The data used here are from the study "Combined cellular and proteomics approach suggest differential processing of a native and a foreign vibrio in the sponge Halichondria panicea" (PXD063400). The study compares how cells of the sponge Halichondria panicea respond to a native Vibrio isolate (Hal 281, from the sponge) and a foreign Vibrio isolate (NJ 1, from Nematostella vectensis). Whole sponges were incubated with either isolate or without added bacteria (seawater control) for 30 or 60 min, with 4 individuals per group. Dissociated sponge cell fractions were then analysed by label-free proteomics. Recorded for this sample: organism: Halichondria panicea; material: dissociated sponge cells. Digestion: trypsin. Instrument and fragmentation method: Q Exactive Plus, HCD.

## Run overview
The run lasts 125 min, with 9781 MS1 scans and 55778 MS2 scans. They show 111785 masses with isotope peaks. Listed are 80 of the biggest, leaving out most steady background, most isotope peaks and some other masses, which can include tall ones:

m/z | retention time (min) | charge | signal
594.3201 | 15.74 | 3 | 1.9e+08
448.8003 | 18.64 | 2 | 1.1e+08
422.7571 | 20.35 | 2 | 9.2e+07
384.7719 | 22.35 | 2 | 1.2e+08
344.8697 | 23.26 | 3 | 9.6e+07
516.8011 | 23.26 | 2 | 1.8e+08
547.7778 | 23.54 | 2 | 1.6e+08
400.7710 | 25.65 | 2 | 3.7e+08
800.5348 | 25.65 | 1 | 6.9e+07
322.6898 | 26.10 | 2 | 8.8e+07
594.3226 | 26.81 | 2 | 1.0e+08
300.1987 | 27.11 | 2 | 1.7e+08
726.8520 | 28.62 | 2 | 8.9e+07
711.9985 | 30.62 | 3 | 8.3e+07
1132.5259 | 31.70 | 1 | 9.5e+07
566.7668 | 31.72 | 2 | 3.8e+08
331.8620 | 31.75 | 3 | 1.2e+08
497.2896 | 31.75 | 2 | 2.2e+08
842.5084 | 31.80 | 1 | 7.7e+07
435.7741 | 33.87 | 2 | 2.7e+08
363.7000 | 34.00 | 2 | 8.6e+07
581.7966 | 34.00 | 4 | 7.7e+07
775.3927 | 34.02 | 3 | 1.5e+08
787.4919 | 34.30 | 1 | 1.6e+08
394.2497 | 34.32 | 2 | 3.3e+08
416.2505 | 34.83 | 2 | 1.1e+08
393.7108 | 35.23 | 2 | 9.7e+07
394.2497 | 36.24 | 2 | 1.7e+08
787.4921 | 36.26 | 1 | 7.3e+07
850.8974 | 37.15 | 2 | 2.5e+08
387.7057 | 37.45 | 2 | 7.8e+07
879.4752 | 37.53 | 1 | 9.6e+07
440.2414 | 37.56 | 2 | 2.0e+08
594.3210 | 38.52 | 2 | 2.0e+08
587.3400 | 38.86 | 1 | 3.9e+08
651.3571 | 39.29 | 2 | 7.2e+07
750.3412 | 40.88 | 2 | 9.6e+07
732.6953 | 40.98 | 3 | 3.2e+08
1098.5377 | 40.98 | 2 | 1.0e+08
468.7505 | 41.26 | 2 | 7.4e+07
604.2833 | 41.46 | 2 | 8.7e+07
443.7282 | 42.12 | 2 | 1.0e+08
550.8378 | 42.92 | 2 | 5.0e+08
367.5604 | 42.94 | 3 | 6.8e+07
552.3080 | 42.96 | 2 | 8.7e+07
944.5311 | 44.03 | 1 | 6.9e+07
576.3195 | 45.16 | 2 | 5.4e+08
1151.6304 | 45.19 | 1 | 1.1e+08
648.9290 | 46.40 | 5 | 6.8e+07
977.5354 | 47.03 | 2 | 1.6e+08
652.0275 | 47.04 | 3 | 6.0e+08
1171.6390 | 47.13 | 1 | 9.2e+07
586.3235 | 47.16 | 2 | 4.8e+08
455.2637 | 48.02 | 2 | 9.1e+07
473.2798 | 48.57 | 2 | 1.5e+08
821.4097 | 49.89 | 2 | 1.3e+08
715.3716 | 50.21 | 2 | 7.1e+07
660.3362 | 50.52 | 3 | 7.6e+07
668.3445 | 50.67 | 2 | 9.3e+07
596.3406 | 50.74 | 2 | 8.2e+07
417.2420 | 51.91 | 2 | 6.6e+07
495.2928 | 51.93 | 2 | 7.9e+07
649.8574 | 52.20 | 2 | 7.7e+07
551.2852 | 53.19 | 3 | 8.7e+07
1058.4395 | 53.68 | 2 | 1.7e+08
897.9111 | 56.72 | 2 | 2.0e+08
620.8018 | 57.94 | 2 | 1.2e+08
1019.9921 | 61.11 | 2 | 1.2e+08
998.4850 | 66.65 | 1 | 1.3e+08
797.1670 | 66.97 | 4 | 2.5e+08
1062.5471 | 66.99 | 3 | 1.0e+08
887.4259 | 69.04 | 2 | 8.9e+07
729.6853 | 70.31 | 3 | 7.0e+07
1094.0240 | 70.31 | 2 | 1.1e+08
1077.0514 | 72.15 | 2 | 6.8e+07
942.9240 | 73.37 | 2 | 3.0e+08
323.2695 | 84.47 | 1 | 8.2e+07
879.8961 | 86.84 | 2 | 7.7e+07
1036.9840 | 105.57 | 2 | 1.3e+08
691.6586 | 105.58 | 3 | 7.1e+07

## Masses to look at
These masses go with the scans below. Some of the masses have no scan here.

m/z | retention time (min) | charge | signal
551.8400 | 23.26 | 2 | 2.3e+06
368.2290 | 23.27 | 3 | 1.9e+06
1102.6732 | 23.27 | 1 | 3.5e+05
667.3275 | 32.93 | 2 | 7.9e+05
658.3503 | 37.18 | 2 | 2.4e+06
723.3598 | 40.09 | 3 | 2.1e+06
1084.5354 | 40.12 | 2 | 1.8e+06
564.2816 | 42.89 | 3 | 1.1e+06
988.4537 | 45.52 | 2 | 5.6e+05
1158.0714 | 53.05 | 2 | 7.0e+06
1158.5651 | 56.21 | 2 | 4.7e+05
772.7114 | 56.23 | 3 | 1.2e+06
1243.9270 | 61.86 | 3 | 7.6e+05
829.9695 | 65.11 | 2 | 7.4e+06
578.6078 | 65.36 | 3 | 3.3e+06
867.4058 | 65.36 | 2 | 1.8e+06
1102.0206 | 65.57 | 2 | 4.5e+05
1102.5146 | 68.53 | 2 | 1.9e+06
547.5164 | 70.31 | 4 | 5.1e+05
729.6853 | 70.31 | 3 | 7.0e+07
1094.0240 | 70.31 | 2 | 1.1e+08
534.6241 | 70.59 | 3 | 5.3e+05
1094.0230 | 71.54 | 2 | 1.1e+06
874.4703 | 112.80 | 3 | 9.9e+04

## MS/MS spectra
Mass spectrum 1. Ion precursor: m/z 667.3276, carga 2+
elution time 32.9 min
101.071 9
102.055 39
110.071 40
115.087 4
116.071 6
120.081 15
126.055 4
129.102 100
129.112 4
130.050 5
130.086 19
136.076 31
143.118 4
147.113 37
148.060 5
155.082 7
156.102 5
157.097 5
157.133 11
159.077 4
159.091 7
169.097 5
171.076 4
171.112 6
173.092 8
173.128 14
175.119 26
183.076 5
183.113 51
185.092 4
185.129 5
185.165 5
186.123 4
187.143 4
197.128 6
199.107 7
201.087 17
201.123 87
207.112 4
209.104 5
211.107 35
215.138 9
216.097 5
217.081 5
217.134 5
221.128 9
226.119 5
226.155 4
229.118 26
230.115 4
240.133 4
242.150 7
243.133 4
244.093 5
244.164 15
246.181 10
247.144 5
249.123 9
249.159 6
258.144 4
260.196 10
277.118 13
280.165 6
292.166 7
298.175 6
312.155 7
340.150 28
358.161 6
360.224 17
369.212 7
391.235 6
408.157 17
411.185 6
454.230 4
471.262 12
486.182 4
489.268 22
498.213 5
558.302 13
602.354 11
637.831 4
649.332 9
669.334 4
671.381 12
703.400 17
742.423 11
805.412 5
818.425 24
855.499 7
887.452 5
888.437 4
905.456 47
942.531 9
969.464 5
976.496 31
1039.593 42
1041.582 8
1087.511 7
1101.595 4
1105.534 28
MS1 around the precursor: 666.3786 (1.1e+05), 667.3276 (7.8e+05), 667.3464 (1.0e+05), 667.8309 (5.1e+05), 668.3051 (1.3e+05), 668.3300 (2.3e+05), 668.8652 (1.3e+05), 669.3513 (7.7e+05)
Match: EVEASDTIENVK
How sure: 0.99
Explained peaks:
102.055: a1
129.102: y1-H2O
130.086: y1-NH3
147.113: y1
159.077: int AS
173.092: int EA-CO
183.076: int EA-H2O
187.143: int TI-CO
197.128: int TI-H2O
201.087: int EA
201.123: a2
211.107: b2-H2O
215.138: int TI
216.097: int EN-CO
217.081: int DT
229.118: b2
243.133: int IE
244.093: int EN
246.181: y2
340.150: b3-H2O
358.161: b3
360.224: y3
411.185: b4-H2O
489.268: y4
602.354: y5
703.400: y6
818.425: y7
887.452: y8-H2O
888.437: y8-NH3
905.456: y8
976.496: y9
1105.534: y10

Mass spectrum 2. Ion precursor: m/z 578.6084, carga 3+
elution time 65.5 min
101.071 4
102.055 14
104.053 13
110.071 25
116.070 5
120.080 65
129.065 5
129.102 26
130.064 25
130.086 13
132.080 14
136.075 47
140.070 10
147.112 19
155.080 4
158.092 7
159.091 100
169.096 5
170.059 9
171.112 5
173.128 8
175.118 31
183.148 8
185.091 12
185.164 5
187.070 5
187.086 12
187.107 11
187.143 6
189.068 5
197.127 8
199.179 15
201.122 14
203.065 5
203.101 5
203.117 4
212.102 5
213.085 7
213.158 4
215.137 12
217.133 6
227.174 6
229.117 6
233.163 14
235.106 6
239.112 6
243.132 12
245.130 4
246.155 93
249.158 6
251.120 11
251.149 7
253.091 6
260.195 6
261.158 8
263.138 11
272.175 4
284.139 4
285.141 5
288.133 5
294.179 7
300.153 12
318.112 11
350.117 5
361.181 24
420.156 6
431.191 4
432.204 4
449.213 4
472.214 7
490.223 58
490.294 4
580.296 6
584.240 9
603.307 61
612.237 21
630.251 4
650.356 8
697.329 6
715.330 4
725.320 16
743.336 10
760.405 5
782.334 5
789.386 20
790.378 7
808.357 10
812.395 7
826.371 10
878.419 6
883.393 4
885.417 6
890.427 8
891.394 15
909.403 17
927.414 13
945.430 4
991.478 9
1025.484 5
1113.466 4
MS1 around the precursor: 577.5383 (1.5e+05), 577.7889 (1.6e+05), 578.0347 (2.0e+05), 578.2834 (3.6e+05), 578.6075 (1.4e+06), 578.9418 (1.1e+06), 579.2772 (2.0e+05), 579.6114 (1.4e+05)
Match: ETFN(+0.98)HLTTWLEDAR
How sure: 0.95
Explained peaks:
102.055: a1
110.071: imm H
120.080: imm F
158.092: y1-NH3
159.091: imm W
175.118: y1
187.070: int DA
187.143: int LT-CO
197.127: int LT-H2O
203.101: a2
213.085: b2-H2O
215.137: int LT
243.132: int LE
246.155: y2
251.149: int HL
253.091: int N(+0.98)H
288.133: int TW
361.181: y3
472.214: y4-H2O
490.223: y4
603.307: y5
612.237: b5-H2O
630.251: b5
725.320: b6-H2O
743.336: b6
789.386: y6
826.371: b7-H2O
890.427: y7
927.414: b8-H2O
945.430: b8
991.478: y8

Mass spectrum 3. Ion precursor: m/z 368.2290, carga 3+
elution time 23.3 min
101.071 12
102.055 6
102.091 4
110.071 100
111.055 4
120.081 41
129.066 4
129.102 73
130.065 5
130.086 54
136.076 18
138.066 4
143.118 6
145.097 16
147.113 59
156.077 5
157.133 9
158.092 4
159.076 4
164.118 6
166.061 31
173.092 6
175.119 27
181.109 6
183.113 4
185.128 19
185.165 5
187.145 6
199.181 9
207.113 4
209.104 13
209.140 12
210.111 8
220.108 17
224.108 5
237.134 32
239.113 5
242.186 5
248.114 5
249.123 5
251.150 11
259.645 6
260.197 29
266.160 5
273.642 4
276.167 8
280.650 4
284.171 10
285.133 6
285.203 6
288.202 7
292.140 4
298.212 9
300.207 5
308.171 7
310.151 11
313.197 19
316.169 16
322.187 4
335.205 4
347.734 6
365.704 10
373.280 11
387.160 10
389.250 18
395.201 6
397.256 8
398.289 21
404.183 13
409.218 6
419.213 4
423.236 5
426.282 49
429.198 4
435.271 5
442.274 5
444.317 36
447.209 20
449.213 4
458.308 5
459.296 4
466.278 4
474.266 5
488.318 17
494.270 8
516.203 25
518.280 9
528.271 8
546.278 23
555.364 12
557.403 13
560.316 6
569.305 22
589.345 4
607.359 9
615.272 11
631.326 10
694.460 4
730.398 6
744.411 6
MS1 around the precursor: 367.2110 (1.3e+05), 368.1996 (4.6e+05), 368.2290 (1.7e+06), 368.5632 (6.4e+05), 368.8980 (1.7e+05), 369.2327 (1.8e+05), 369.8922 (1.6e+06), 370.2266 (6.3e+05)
Match: QRNFIAILK
How sure: 0.98
Explained peaks:
101.071: a1
120.081: imm F
129.102: y1-H2O
130.086: y1-NH3
147.113: y1
187.145: y3++
242.186: y2-H2O
260.197: y2
273.642: b4++
298.212: int IAI
365.704: b6++
373.280: y3
444.317: y4
518.280: a4
528.271: b4-H2O
546.278: b4
557.403: y5
730.398: b6

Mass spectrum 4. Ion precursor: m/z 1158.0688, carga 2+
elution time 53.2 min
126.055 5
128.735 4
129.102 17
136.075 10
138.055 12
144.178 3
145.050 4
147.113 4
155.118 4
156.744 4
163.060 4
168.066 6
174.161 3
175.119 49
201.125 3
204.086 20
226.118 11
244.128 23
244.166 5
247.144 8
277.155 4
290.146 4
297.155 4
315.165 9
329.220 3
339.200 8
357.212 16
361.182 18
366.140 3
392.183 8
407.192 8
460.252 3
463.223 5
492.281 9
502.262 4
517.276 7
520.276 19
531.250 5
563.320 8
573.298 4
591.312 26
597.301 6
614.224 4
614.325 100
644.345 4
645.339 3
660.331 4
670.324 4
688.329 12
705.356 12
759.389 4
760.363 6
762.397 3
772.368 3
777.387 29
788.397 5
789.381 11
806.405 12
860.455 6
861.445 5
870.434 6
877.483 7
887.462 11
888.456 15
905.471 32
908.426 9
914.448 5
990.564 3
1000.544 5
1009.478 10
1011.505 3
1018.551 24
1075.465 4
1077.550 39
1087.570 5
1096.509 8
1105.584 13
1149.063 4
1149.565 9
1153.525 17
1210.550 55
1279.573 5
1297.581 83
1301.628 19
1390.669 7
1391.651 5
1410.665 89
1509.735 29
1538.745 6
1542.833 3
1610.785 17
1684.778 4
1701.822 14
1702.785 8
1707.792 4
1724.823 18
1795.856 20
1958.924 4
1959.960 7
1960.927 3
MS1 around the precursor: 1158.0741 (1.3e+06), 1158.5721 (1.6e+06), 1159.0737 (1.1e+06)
Match: KDLYANTALSGGTTMYPGIADR
How sure: 0.90
Explained peaks:
136.075: imm Y
175.119: y1
226.118: b2-H2O
244.128: b2
290.146: y2
315.165: int LSGG
329.220: a3
339.200: b3-H2O
357.212: b3
361.182: y3
392.183: int DLY
492.281: a4
502.262: b4-H2O
520.276: b4
563.320: a5
573.298: b5-H2O
591.312: b5
688.329: b6-NH3
705.356: b6
788.397: b7-H2O
789.381: b7-NH3
806.405: b7
1077.550: b10
1149.063: prec-H2O++
1149.565: prec-NH3++
1509.735: y15
1610.785: y16
1707.792: y17-NH3
1724.823: y17
1795.856: y18
1958.924: y19

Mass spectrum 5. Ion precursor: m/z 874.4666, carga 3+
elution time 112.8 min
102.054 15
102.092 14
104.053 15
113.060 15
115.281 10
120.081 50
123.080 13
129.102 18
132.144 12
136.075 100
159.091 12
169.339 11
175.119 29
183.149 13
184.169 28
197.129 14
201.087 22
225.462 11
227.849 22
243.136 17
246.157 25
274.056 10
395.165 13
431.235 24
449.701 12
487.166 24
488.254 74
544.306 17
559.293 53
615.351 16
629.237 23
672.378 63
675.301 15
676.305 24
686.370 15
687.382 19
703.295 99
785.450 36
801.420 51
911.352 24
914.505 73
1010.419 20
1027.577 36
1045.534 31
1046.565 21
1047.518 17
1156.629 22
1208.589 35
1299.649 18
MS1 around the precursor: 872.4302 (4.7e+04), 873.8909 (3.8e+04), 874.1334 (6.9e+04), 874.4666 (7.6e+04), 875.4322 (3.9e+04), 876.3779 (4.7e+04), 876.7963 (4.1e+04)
Match: APVYLAAVM(+15.99)EYLAAEVLELAGNAAR
How sure: 0.90
Explained peaks:
102.054: imm E
104.053: imm M
136.075: imm Y
175.119: y1
197.129: int PV
201.087: int AE
243.136: int LE
246.157: y2
431.235: b4
488.254: y5
544.306: b5
559.293: y6
615.351: b6
672.378: y7
785.450: b8
801.420: y8
914.505: y9

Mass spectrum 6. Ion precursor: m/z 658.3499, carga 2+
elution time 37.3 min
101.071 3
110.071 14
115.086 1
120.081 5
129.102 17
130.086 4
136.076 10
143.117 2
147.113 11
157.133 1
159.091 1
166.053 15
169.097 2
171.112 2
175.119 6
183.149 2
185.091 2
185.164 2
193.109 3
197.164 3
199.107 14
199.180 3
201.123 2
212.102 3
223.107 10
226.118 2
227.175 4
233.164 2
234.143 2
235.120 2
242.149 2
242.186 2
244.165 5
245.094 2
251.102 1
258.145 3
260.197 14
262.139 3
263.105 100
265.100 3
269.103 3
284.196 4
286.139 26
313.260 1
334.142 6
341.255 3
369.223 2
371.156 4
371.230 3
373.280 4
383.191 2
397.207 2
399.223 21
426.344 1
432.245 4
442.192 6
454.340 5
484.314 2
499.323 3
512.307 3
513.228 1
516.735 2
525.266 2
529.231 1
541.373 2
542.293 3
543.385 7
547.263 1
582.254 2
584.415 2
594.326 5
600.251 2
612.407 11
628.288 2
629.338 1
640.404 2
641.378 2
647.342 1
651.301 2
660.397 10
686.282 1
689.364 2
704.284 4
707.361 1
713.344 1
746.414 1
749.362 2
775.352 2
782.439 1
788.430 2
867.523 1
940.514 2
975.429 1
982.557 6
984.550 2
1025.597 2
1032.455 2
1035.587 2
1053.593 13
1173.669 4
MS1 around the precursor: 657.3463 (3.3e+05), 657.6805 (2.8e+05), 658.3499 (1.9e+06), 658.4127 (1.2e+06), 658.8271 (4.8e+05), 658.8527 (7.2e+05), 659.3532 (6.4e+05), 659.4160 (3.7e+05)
Match: KVIISAPSADAPM(+15.99)
How sure: 0.99
Explained peaks:
166.053: y1
199.107: y2-CH4SO
245.094: y2-H2O
263.105: y2
313.260: a3
334.142: y3
341.255: b3
371.156: int PSAD
426.344: a4
442.192: int PSADA
454.340: b4
541.373: b5
584.415: a6
612.407: b6
686.282: y7-H2O
704.284: y7
867.523: b9
975.429: y10
982.557: b10
1025.597: a11
1035.587: b11-H2O
1053.593: b11

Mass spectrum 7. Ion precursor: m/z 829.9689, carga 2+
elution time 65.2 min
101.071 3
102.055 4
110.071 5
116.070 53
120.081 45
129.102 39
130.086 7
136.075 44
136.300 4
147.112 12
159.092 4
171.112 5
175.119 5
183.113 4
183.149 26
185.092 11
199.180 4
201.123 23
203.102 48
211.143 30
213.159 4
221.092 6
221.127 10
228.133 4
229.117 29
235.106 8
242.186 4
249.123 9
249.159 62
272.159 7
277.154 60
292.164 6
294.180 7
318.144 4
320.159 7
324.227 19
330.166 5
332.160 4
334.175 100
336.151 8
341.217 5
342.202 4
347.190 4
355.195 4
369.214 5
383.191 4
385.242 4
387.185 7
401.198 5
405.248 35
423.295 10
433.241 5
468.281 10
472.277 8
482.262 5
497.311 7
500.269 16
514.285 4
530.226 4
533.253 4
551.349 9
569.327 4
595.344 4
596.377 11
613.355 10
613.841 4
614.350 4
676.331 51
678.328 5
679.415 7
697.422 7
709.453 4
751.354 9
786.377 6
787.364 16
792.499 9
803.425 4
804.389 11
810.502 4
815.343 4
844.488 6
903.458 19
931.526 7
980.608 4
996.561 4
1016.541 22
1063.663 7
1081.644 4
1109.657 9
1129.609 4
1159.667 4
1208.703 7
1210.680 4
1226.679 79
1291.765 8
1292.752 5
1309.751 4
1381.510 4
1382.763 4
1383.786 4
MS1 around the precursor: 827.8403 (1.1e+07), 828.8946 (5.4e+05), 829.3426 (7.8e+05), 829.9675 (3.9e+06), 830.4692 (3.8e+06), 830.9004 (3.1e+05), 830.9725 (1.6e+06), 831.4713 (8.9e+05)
Match: VETGIIKPGMVVTFAP
How sure: 0.15
Lower-ranked matches: VETGIIKPGMVTVFAP, 0.15
The order of two neighbouring residues is in doubt.
Explained peaks for the leading candidate:
102.055: imm E
116.070: y1
120.081: imm F
201.123: a2
229.117: b2
272.159: int TGI
320.159: int TFA
330.166: b3
334.175: y3
385.242: int TGII
387.185: b4
472.277: a5
482.262: b5-H2O
500.269: b5
595.344: b6-H2O
613.355: b6

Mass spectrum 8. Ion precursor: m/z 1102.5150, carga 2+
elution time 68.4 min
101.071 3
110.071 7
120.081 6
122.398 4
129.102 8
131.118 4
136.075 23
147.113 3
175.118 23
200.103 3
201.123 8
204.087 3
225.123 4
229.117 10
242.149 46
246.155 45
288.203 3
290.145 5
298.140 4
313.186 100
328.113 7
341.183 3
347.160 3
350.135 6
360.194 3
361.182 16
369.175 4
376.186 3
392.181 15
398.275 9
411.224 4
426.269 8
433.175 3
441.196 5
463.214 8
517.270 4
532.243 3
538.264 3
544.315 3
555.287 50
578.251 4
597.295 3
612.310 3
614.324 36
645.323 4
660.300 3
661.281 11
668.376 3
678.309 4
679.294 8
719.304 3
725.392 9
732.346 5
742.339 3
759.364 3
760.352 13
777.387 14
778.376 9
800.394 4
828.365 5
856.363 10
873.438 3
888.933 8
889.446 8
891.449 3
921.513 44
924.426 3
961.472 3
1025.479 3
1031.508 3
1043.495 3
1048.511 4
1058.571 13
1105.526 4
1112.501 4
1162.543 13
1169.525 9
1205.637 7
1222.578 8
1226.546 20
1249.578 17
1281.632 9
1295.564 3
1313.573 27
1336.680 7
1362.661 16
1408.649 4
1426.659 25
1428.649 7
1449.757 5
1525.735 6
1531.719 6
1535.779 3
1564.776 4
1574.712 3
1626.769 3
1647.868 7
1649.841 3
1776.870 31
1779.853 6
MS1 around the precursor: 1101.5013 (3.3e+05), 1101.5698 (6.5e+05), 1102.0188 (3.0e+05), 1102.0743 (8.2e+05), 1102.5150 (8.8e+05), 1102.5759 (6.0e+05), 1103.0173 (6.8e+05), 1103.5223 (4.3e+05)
Match: DLYAN(+0.98)TALSGGTTM(+15.99)YPGIADR
How sure: 0.35
Lower-ranked matches: DLYANTALSGGTTM(+15.99)YPGIADR as its M+1 isotope, 0.10
Either deamidation, or the instrument picked a heavier isotope.
Explained peaks for the leading candidate:
136.075: imm Y
175.118: y1
201.123: a2
229.117: b2
290.145: y2
361.182: y3
392.181: b3
463.214: b4
578.251: b5
661.281: b6-H2O
679.294: b6
1249.578: b13-NH3
1525.735: y15
1626.769: y16

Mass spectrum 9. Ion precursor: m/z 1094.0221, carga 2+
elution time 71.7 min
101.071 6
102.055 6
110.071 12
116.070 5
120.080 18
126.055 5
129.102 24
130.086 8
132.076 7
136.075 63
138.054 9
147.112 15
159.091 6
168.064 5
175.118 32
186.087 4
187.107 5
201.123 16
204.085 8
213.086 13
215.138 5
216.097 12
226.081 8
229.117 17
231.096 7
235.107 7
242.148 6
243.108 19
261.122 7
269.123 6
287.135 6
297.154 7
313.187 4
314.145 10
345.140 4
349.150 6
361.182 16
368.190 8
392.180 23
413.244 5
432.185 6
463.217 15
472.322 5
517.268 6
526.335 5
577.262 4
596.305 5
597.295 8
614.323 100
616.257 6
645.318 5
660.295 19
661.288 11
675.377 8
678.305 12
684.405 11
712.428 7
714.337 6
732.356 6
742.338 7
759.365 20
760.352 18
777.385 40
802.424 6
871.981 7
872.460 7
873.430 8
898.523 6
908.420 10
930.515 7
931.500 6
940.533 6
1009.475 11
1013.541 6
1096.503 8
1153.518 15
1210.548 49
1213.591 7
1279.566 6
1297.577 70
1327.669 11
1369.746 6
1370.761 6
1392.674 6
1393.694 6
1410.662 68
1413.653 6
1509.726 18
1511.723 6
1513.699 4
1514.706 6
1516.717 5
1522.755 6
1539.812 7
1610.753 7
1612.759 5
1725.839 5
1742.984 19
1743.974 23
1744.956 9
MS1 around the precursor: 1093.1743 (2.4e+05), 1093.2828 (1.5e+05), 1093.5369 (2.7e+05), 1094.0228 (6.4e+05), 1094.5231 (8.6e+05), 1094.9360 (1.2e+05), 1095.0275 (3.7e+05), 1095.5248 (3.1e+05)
Against scan 4, the neutral mass is about 128.09 Da lighter. Recurring here: scan 4's y1, y3 and y15. Shifted by that mass: that scan's b3 to 229.117 (b2 here), b4 to 392.180 (b3 here), b5 to 463.217 (b4 here), b6 to 577.262 (b5 here), b7 to 678.305 (b6 here).
Match: DLYANTALSGGTTMYPGIADR
How sure: 0.80
Explained peaks:
136.075: imm Y
175.118: y1
201.123: a2
216.097: int GGT
229.117: b2
242.148: int GIA
269.123: int ANT-H2O
287.135: int ANT
349.150: int YAN
361.182: y3
392.180: b3
463.217: b4
577.262: b5
660.295: b6-H2O
678.305: b6
1509.726: y15

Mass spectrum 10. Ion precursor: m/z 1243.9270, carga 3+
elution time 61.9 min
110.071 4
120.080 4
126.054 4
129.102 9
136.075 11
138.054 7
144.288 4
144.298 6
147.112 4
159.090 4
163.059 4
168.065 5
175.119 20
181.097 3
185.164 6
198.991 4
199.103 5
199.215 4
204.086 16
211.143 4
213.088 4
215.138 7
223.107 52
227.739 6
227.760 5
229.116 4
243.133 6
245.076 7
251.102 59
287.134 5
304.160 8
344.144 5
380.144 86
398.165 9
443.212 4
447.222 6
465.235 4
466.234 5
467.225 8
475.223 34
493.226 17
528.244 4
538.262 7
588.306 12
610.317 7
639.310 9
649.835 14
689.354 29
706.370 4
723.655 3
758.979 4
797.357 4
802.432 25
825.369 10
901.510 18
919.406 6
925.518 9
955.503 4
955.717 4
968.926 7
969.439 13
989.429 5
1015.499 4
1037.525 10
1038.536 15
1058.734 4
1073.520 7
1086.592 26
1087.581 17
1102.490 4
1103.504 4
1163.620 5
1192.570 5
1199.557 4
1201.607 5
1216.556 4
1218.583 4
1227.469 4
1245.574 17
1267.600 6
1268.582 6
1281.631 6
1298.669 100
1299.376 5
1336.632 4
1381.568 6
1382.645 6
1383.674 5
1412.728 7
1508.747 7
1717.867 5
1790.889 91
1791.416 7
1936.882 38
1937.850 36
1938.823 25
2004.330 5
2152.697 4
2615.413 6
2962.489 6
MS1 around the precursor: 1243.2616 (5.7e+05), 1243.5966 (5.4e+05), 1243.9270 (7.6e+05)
Match: LDFEQEM(+15.99)ATAAASTSLEKSYELPDGQVITIGNER
How sure: 0.90
Explained peaks:
120.080: imm F
136.075: imm Y
175.119: y1
229.116: b2
287.134: y2-NH3
304.160: y2
380.144: int SYE
398.165: int PDGQ
475.223: y4
493.226: int SYEL
588.306: y5
610.317: int PDGQVI
649.835: y12++
689.354: y6
706.370: y13++
802.432: y7
901.510: y8
1015.499: y18-H2O++
1086.592: y10
1201.607: y11
1216.556: b22++
1281.631: y12-NH3
1298.669: y12
1381.568: b13
1790.889: y16

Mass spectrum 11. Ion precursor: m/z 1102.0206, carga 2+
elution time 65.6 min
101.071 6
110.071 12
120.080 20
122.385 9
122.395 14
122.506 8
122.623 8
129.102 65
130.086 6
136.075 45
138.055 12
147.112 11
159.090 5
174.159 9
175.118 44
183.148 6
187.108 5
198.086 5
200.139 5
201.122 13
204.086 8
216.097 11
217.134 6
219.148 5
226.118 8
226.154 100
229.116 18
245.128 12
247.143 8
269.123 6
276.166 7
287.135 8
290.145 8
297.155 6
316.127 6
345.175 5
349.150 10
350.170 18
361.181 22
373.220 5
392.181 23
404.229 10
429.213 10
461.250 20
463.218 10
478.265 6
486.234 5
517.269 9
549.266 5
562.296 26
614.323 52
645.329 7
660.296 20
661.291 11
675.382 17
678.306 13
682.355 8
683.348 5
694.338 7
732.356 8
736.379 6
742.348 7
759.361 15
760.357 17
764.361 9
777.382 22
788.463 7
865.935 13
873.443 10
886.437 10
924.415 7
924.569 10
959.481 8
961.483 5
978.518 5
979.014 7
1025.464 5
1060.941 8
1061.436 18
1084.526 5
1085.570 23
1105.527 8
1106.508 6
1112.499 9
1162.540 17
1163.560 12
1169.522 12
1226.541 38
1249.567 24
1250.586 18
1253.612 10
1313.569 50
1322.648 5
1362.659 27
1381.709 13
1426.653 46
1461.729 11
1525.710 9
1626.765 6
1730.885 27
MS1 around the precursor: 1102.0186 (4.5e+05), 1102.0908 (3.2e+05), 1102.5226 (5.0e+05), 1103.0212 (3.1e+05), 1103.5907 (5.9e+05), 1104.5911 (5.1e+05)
Against scan 4, the neutral mass is about 112.10 Da lighter. Recurring here: that scan's y1, y2 and y3.
Match: DLYANTALSGGTTM(+15.99)YPGIADR
How sure: 0.80
Explained peaks:
136.075: imm Y
175.118: y1
201.122: a2
229.116: b2
290.145: y2
361.181: y3
392.181: b3
463.218: b4
660.296: b6-H2O
661.291: b6-NH3
678.306: b6
1461.729: y15-CH4SO
1525.710: y15
1626.765: y16

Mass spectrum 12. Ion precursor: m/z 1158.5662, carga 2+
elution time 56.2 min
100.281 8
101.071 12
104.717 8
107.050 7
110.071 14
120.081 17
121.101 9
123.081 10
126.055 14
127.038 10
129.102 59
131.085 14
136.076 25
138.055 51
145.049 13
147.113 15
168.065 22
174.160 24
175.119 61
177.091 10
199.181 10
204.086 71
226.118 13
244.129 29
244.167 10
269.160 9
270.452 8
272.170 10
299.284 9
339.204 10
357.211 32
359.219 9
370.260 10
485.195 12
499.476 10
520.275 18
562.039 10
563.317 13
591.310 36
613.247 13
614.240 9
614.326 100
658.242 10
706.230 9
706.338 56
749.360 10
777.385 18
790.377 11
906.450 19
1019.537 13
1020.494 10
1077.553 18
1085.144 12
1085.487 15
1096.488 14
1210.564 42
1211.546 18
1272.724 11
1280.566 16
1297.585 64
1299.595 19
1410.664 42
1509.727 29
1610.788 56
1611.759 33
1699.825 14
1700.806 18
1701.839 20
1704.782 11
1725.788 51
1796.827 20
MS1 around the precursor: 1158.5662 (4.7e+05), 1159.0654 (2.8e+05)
Compared with scan 4, the neutral mass is about 0.99 Da heavier. Shared peaks include that scan's b2, b3, b4, b5, y1, y15 and y16. Moved by the same mass: that scan's b6 to 706.338, y17 to 1725.788, y18 to 1796.827.
Match: KDLYAN(+0.98)TALSGGTTMYPGIADR
How sure: 0.85
Explained peaks:
136.076: imm Y
175.119: y1
226.118: b2-H2O
244.129: b2
339.204: b3-H2O
357.211: b3
520.275: b4
563.317: a5
591.310: b5
706.338: b6
1509.727: y15
1610.788: y16
1725.788: y17
1796.827: y18

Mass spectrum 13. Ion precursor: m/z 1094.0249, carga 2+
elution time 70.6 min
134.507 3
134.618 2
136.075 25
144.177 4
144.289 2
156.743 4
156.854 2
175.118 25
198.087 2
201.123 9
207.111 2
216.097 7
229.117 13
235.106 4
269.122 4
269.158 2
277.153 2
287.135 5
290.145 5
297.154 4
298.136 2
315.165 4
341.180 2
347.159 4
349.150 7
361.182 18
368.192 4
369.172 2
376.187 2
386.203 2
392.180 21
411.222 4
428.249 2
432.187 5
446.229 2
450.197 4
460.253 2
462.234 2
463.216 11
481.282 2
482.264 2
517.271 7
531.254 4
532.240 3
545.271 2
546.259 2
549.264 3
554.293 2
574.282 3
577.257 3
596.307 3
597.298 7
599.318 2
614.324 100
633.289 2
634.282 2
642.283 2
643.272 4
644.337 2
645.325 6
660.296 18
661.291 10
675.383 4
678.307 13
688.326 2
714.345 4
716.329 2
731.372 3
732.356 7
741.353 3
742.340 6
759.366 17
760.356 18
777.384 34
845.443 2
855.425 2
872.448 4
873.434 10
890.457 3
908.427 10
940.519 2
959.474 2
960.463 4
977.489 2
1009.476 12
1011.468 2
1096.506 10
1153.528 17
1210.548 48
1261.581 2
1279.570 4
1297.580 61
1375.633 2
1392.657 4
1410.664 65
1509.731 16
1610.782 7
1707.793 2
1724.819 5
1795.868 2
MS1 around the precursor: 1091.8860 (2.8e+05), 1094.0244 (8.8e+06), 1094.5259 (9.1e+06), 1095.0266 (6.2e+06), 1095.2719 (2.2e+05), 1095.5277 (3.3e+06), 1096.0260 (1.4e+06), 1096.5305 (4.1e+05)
Relative to scan 4, this peptide measures about 128.09 Da lighter. Recurring here: that scan's y1, y2, y3, y15, y16, y17 and y18. Moved by the same mass: scan 4's b3 to 229.117 (b2 here), b4 to 392.180 (b3 here), b5 to 463.216 (b4 here), b6 to 577.257 (b5 here), b7 to 678.307 (b6 here).
Match: DLYANTALSGGTTMYPGIADR
How sure: 0.90
Explained peaks:
136.075: imm Y
175.118: y1
198.087: int GGT-H2O
201.123: a2
216.097: int GGT
229.117: b2
269.122: int ANT-H2O
287.135: int ANT
290.145: y2
315.165: int LSGG
349.150: int YAN
361.182: y3
392.180: b3
450.197: int YANT
462.234: int LYAN
463.216: b4
549.264: a5
577.257: b5
660.296: b6-H2O
678.307: b6
1509.731: y15
1610.782: y16
1707.793: y17-NH3
1724.819: y17
1795.868: y18

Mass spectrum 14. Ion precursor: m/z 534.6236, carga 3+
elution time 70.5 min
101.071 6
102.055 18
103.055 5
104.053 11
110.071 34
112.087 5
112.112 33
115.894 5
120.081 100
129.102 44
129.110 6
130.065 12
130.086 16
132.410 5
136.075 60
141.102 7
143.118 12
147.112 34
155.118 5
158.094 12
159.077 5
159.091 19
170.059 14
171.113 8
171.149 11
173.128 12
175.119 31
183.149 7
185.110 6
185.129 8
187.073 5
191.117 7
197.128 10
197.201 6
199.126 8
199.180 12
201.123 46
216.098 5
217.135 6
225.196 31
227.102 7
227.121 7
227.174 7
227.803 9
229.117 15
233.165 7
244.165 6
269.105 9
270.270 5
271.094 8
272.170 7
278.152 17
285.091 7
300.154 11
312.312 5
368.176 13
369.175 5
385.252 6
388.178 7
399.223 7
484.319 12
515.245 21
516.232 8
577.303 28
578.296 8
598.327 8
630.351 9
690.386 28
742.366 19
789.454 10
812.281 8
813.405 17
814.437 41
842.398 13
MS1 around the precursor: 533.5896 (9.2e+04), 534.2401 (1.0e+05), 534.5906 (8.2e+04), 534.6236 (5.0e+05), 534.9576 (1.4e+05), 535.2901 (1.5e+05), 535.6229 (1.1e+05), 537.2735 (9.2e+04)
Match: HMVFLGGAVLADIMK
How sure: 0.85
Lower-ranked matches: HMVFLGGAVLAN(+0.98)LMK, 0.05
Another sequence also explains some of the peaks.
Explained peaks for the leading candidate:
104.053: imm M
110.071: imm H
120.081: imm F
129.102: y1-H2O
130.086: y1-NH3
147.112: y1
269.105: b2
278.152: y2
300.154: int LAD
368.176: b3
399.223: int VLAD
515.245: b4
577.303: y5
690.386: y6
742.366: b7
789.454: y7
813.405: b8

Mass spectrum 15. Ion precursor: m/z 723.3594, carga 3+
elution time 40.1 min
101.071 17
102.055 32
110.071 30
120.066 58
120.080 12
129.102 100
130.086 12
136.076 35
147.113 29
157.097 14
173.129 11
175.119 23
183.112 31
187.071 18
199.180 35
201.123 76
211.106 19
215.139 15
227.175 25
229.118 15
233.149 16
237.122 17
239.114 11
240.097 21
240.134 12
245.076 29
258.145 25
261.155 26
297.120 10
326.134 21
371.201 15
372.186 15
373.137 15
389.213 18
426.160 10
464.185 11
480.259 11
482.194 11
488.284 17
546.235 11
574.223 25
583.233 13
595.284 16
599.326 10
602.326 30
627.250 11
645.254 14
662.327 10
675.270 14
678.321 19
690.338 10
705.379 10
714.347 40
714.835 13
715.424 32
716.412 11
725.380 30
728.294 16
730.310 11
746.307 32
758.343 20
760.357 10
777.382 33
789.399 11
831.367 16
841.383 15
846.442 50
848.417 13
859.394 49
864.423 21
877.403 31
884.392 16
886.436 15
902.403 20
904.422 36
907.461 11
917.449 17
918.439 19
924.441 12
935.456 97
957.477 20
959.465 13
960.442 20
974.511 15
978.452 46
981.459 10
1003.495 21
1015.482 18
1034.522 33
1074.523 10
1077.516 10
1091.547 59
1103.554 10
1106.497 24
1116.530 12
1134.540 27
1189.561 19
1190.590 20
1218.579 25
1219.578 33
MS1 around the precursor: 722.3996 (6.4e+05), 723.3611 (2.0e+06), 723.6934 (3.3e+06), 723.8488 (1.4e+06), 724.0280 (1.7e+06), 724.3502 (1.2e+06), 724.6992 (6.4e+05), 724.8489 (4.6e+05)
Match: KYSQGNVSAVGVTYDGHTALT
How sure: 0.99
Explained peaks:
101.071: imm Q
102.055: y1-H2O
110.071: imm H
120.066: y1
136.076: imm Y
215.139: y2-H2O
233.149: y2
240.134: int VSA-H2O
258.145: int VSA
372.186: int NVSA
678.321: b6
714.347: y7
760.357: b7-NH3
777.382: b7
859.394: y8-H2O
864.423: b8
877.403: y8
886.436: y18-H2O++
907.461: a9
917.449: b9-H2O
918.439: b9-NH3
924.441: b18-NH3++
935.456: b9
959.465: b19-H2O++
960.442: y9-H2O
978.452: y9
1034.522: b10
1074.523: b11-NH3
1077.516: y10
1091.547: b11
1116.530: y11-H2O
1134.540: y11

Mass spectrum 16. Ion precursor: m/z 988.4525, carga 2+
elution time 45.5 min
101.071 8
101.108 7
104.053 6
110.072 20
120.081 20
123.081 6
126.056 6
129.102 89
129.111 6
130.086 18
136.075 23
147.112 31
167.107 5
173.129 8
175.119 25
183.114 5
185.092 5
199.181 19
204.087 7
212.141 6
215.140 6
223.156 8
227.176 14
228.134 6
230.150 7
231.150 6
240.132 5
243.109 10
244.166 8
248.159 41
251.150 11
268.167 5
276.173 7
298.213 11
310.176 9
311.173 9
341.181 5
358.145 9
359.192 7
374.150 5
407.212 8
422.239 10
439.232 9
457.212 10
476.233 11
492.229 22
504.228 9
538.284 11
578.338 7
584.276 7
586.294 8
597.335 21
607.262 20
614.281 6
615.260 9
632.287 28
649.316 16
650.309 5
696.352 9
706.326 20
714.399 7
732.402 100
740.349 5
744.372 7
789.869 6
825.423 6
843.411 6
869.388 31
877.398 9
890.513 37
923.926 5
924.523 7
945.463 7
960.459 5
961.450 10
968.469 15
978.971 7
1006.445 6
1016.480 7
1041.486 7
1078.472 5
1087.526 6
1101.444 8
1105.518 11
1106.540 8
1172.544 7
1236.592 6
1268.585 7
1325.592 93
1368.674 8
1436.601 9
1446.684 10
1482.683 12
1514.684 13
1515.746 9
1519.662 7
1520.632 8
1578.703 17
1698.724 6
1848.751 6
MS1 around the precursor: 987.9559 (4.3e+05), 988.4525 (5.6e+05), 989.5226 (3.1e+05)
Match: KFMQDPM(+15.99)EVFVDDETK as its M+1 isotope
How sure: 0.98
Explained peaks:
101.071: imm Q
101.108: a1
104.053: imm M
120.081: imm F
129.102: y1-H2O
130.086: y1-NH3
147.112: y1
230.150: y2-H2O
248.159: y2
276.173: b2
359.192: y3-H2O
407.212: b3
492.229: y4
607.262: y5
632.287: b5-H2O
650.309: b5
706.326: y6
1325.592: y11

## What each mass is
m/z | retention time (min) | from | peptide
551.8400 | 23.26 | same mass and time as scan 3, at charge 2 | QRNFIAILK
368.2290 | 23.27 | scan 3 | QRNFIAILK
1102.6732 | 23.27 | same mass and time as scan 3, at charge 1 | QRNFIAILK
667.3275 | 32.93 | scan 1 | EVEASDTIENVK
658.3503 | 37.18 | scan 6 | KVIISAPSADAPM(+15.99)
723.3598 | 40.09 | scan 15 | KYSQGNVSAVGVTYDGHTALT
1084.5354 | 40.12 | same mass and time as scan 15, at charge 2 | KYSQGNVSAVGVTYDGHTALT
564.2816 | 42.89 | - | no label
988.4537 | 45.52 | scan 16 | KFMQDPM(+15.99)EVFVDDETK as its M+1 isotope
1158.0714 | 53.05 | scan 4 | KDLYANTALSGGTTMYPGIADR
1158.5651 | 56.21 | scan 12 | KDLYAN(+0.98)TALSGGTTMYPGIADR
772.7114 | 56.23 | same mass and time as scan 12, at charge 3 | KDLYAN(+0.98)TALSGGTTMYPGIADR
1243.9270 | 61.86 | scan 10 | LDFEQEM(+15.99)ATAAASTSLEKSYELPDGQVITIGNER
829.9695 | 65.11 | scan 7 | VETGIIKPGMVVTFAP (only a guess)
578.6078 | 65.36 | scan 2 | ETFN(+0.98)HLTTWLEDAR
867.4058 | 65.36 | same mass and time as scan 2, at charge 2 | ETFN(+0.98)HLTTWLEDAR
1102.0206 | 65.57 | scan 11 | DLYANTALSGGTTM(+15.99)YPGIADR (uncertain)
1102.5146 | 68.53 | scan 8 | DLYAN(+0.98)TALSGGTTM(+15.99)YPGIADR (only a guess)
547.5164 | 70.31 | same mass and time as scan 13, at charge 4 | DLYANTALSGGTTMYPGIADR
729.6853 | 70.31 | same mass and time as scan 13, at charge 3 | DLYANTALSGGTTMYPGIADR
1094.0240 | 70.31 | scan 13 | DLYANTALSGGTTMYPGIADR
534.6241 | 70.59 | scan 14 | HMVFLGGAVLADIMK
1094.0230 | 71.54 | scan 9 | DLYANTALSGGTTMYPGIADR (uncertain)
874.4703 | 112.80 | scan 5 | APVYLAAVM(+15.99)EYLAAEVLELAGNAAR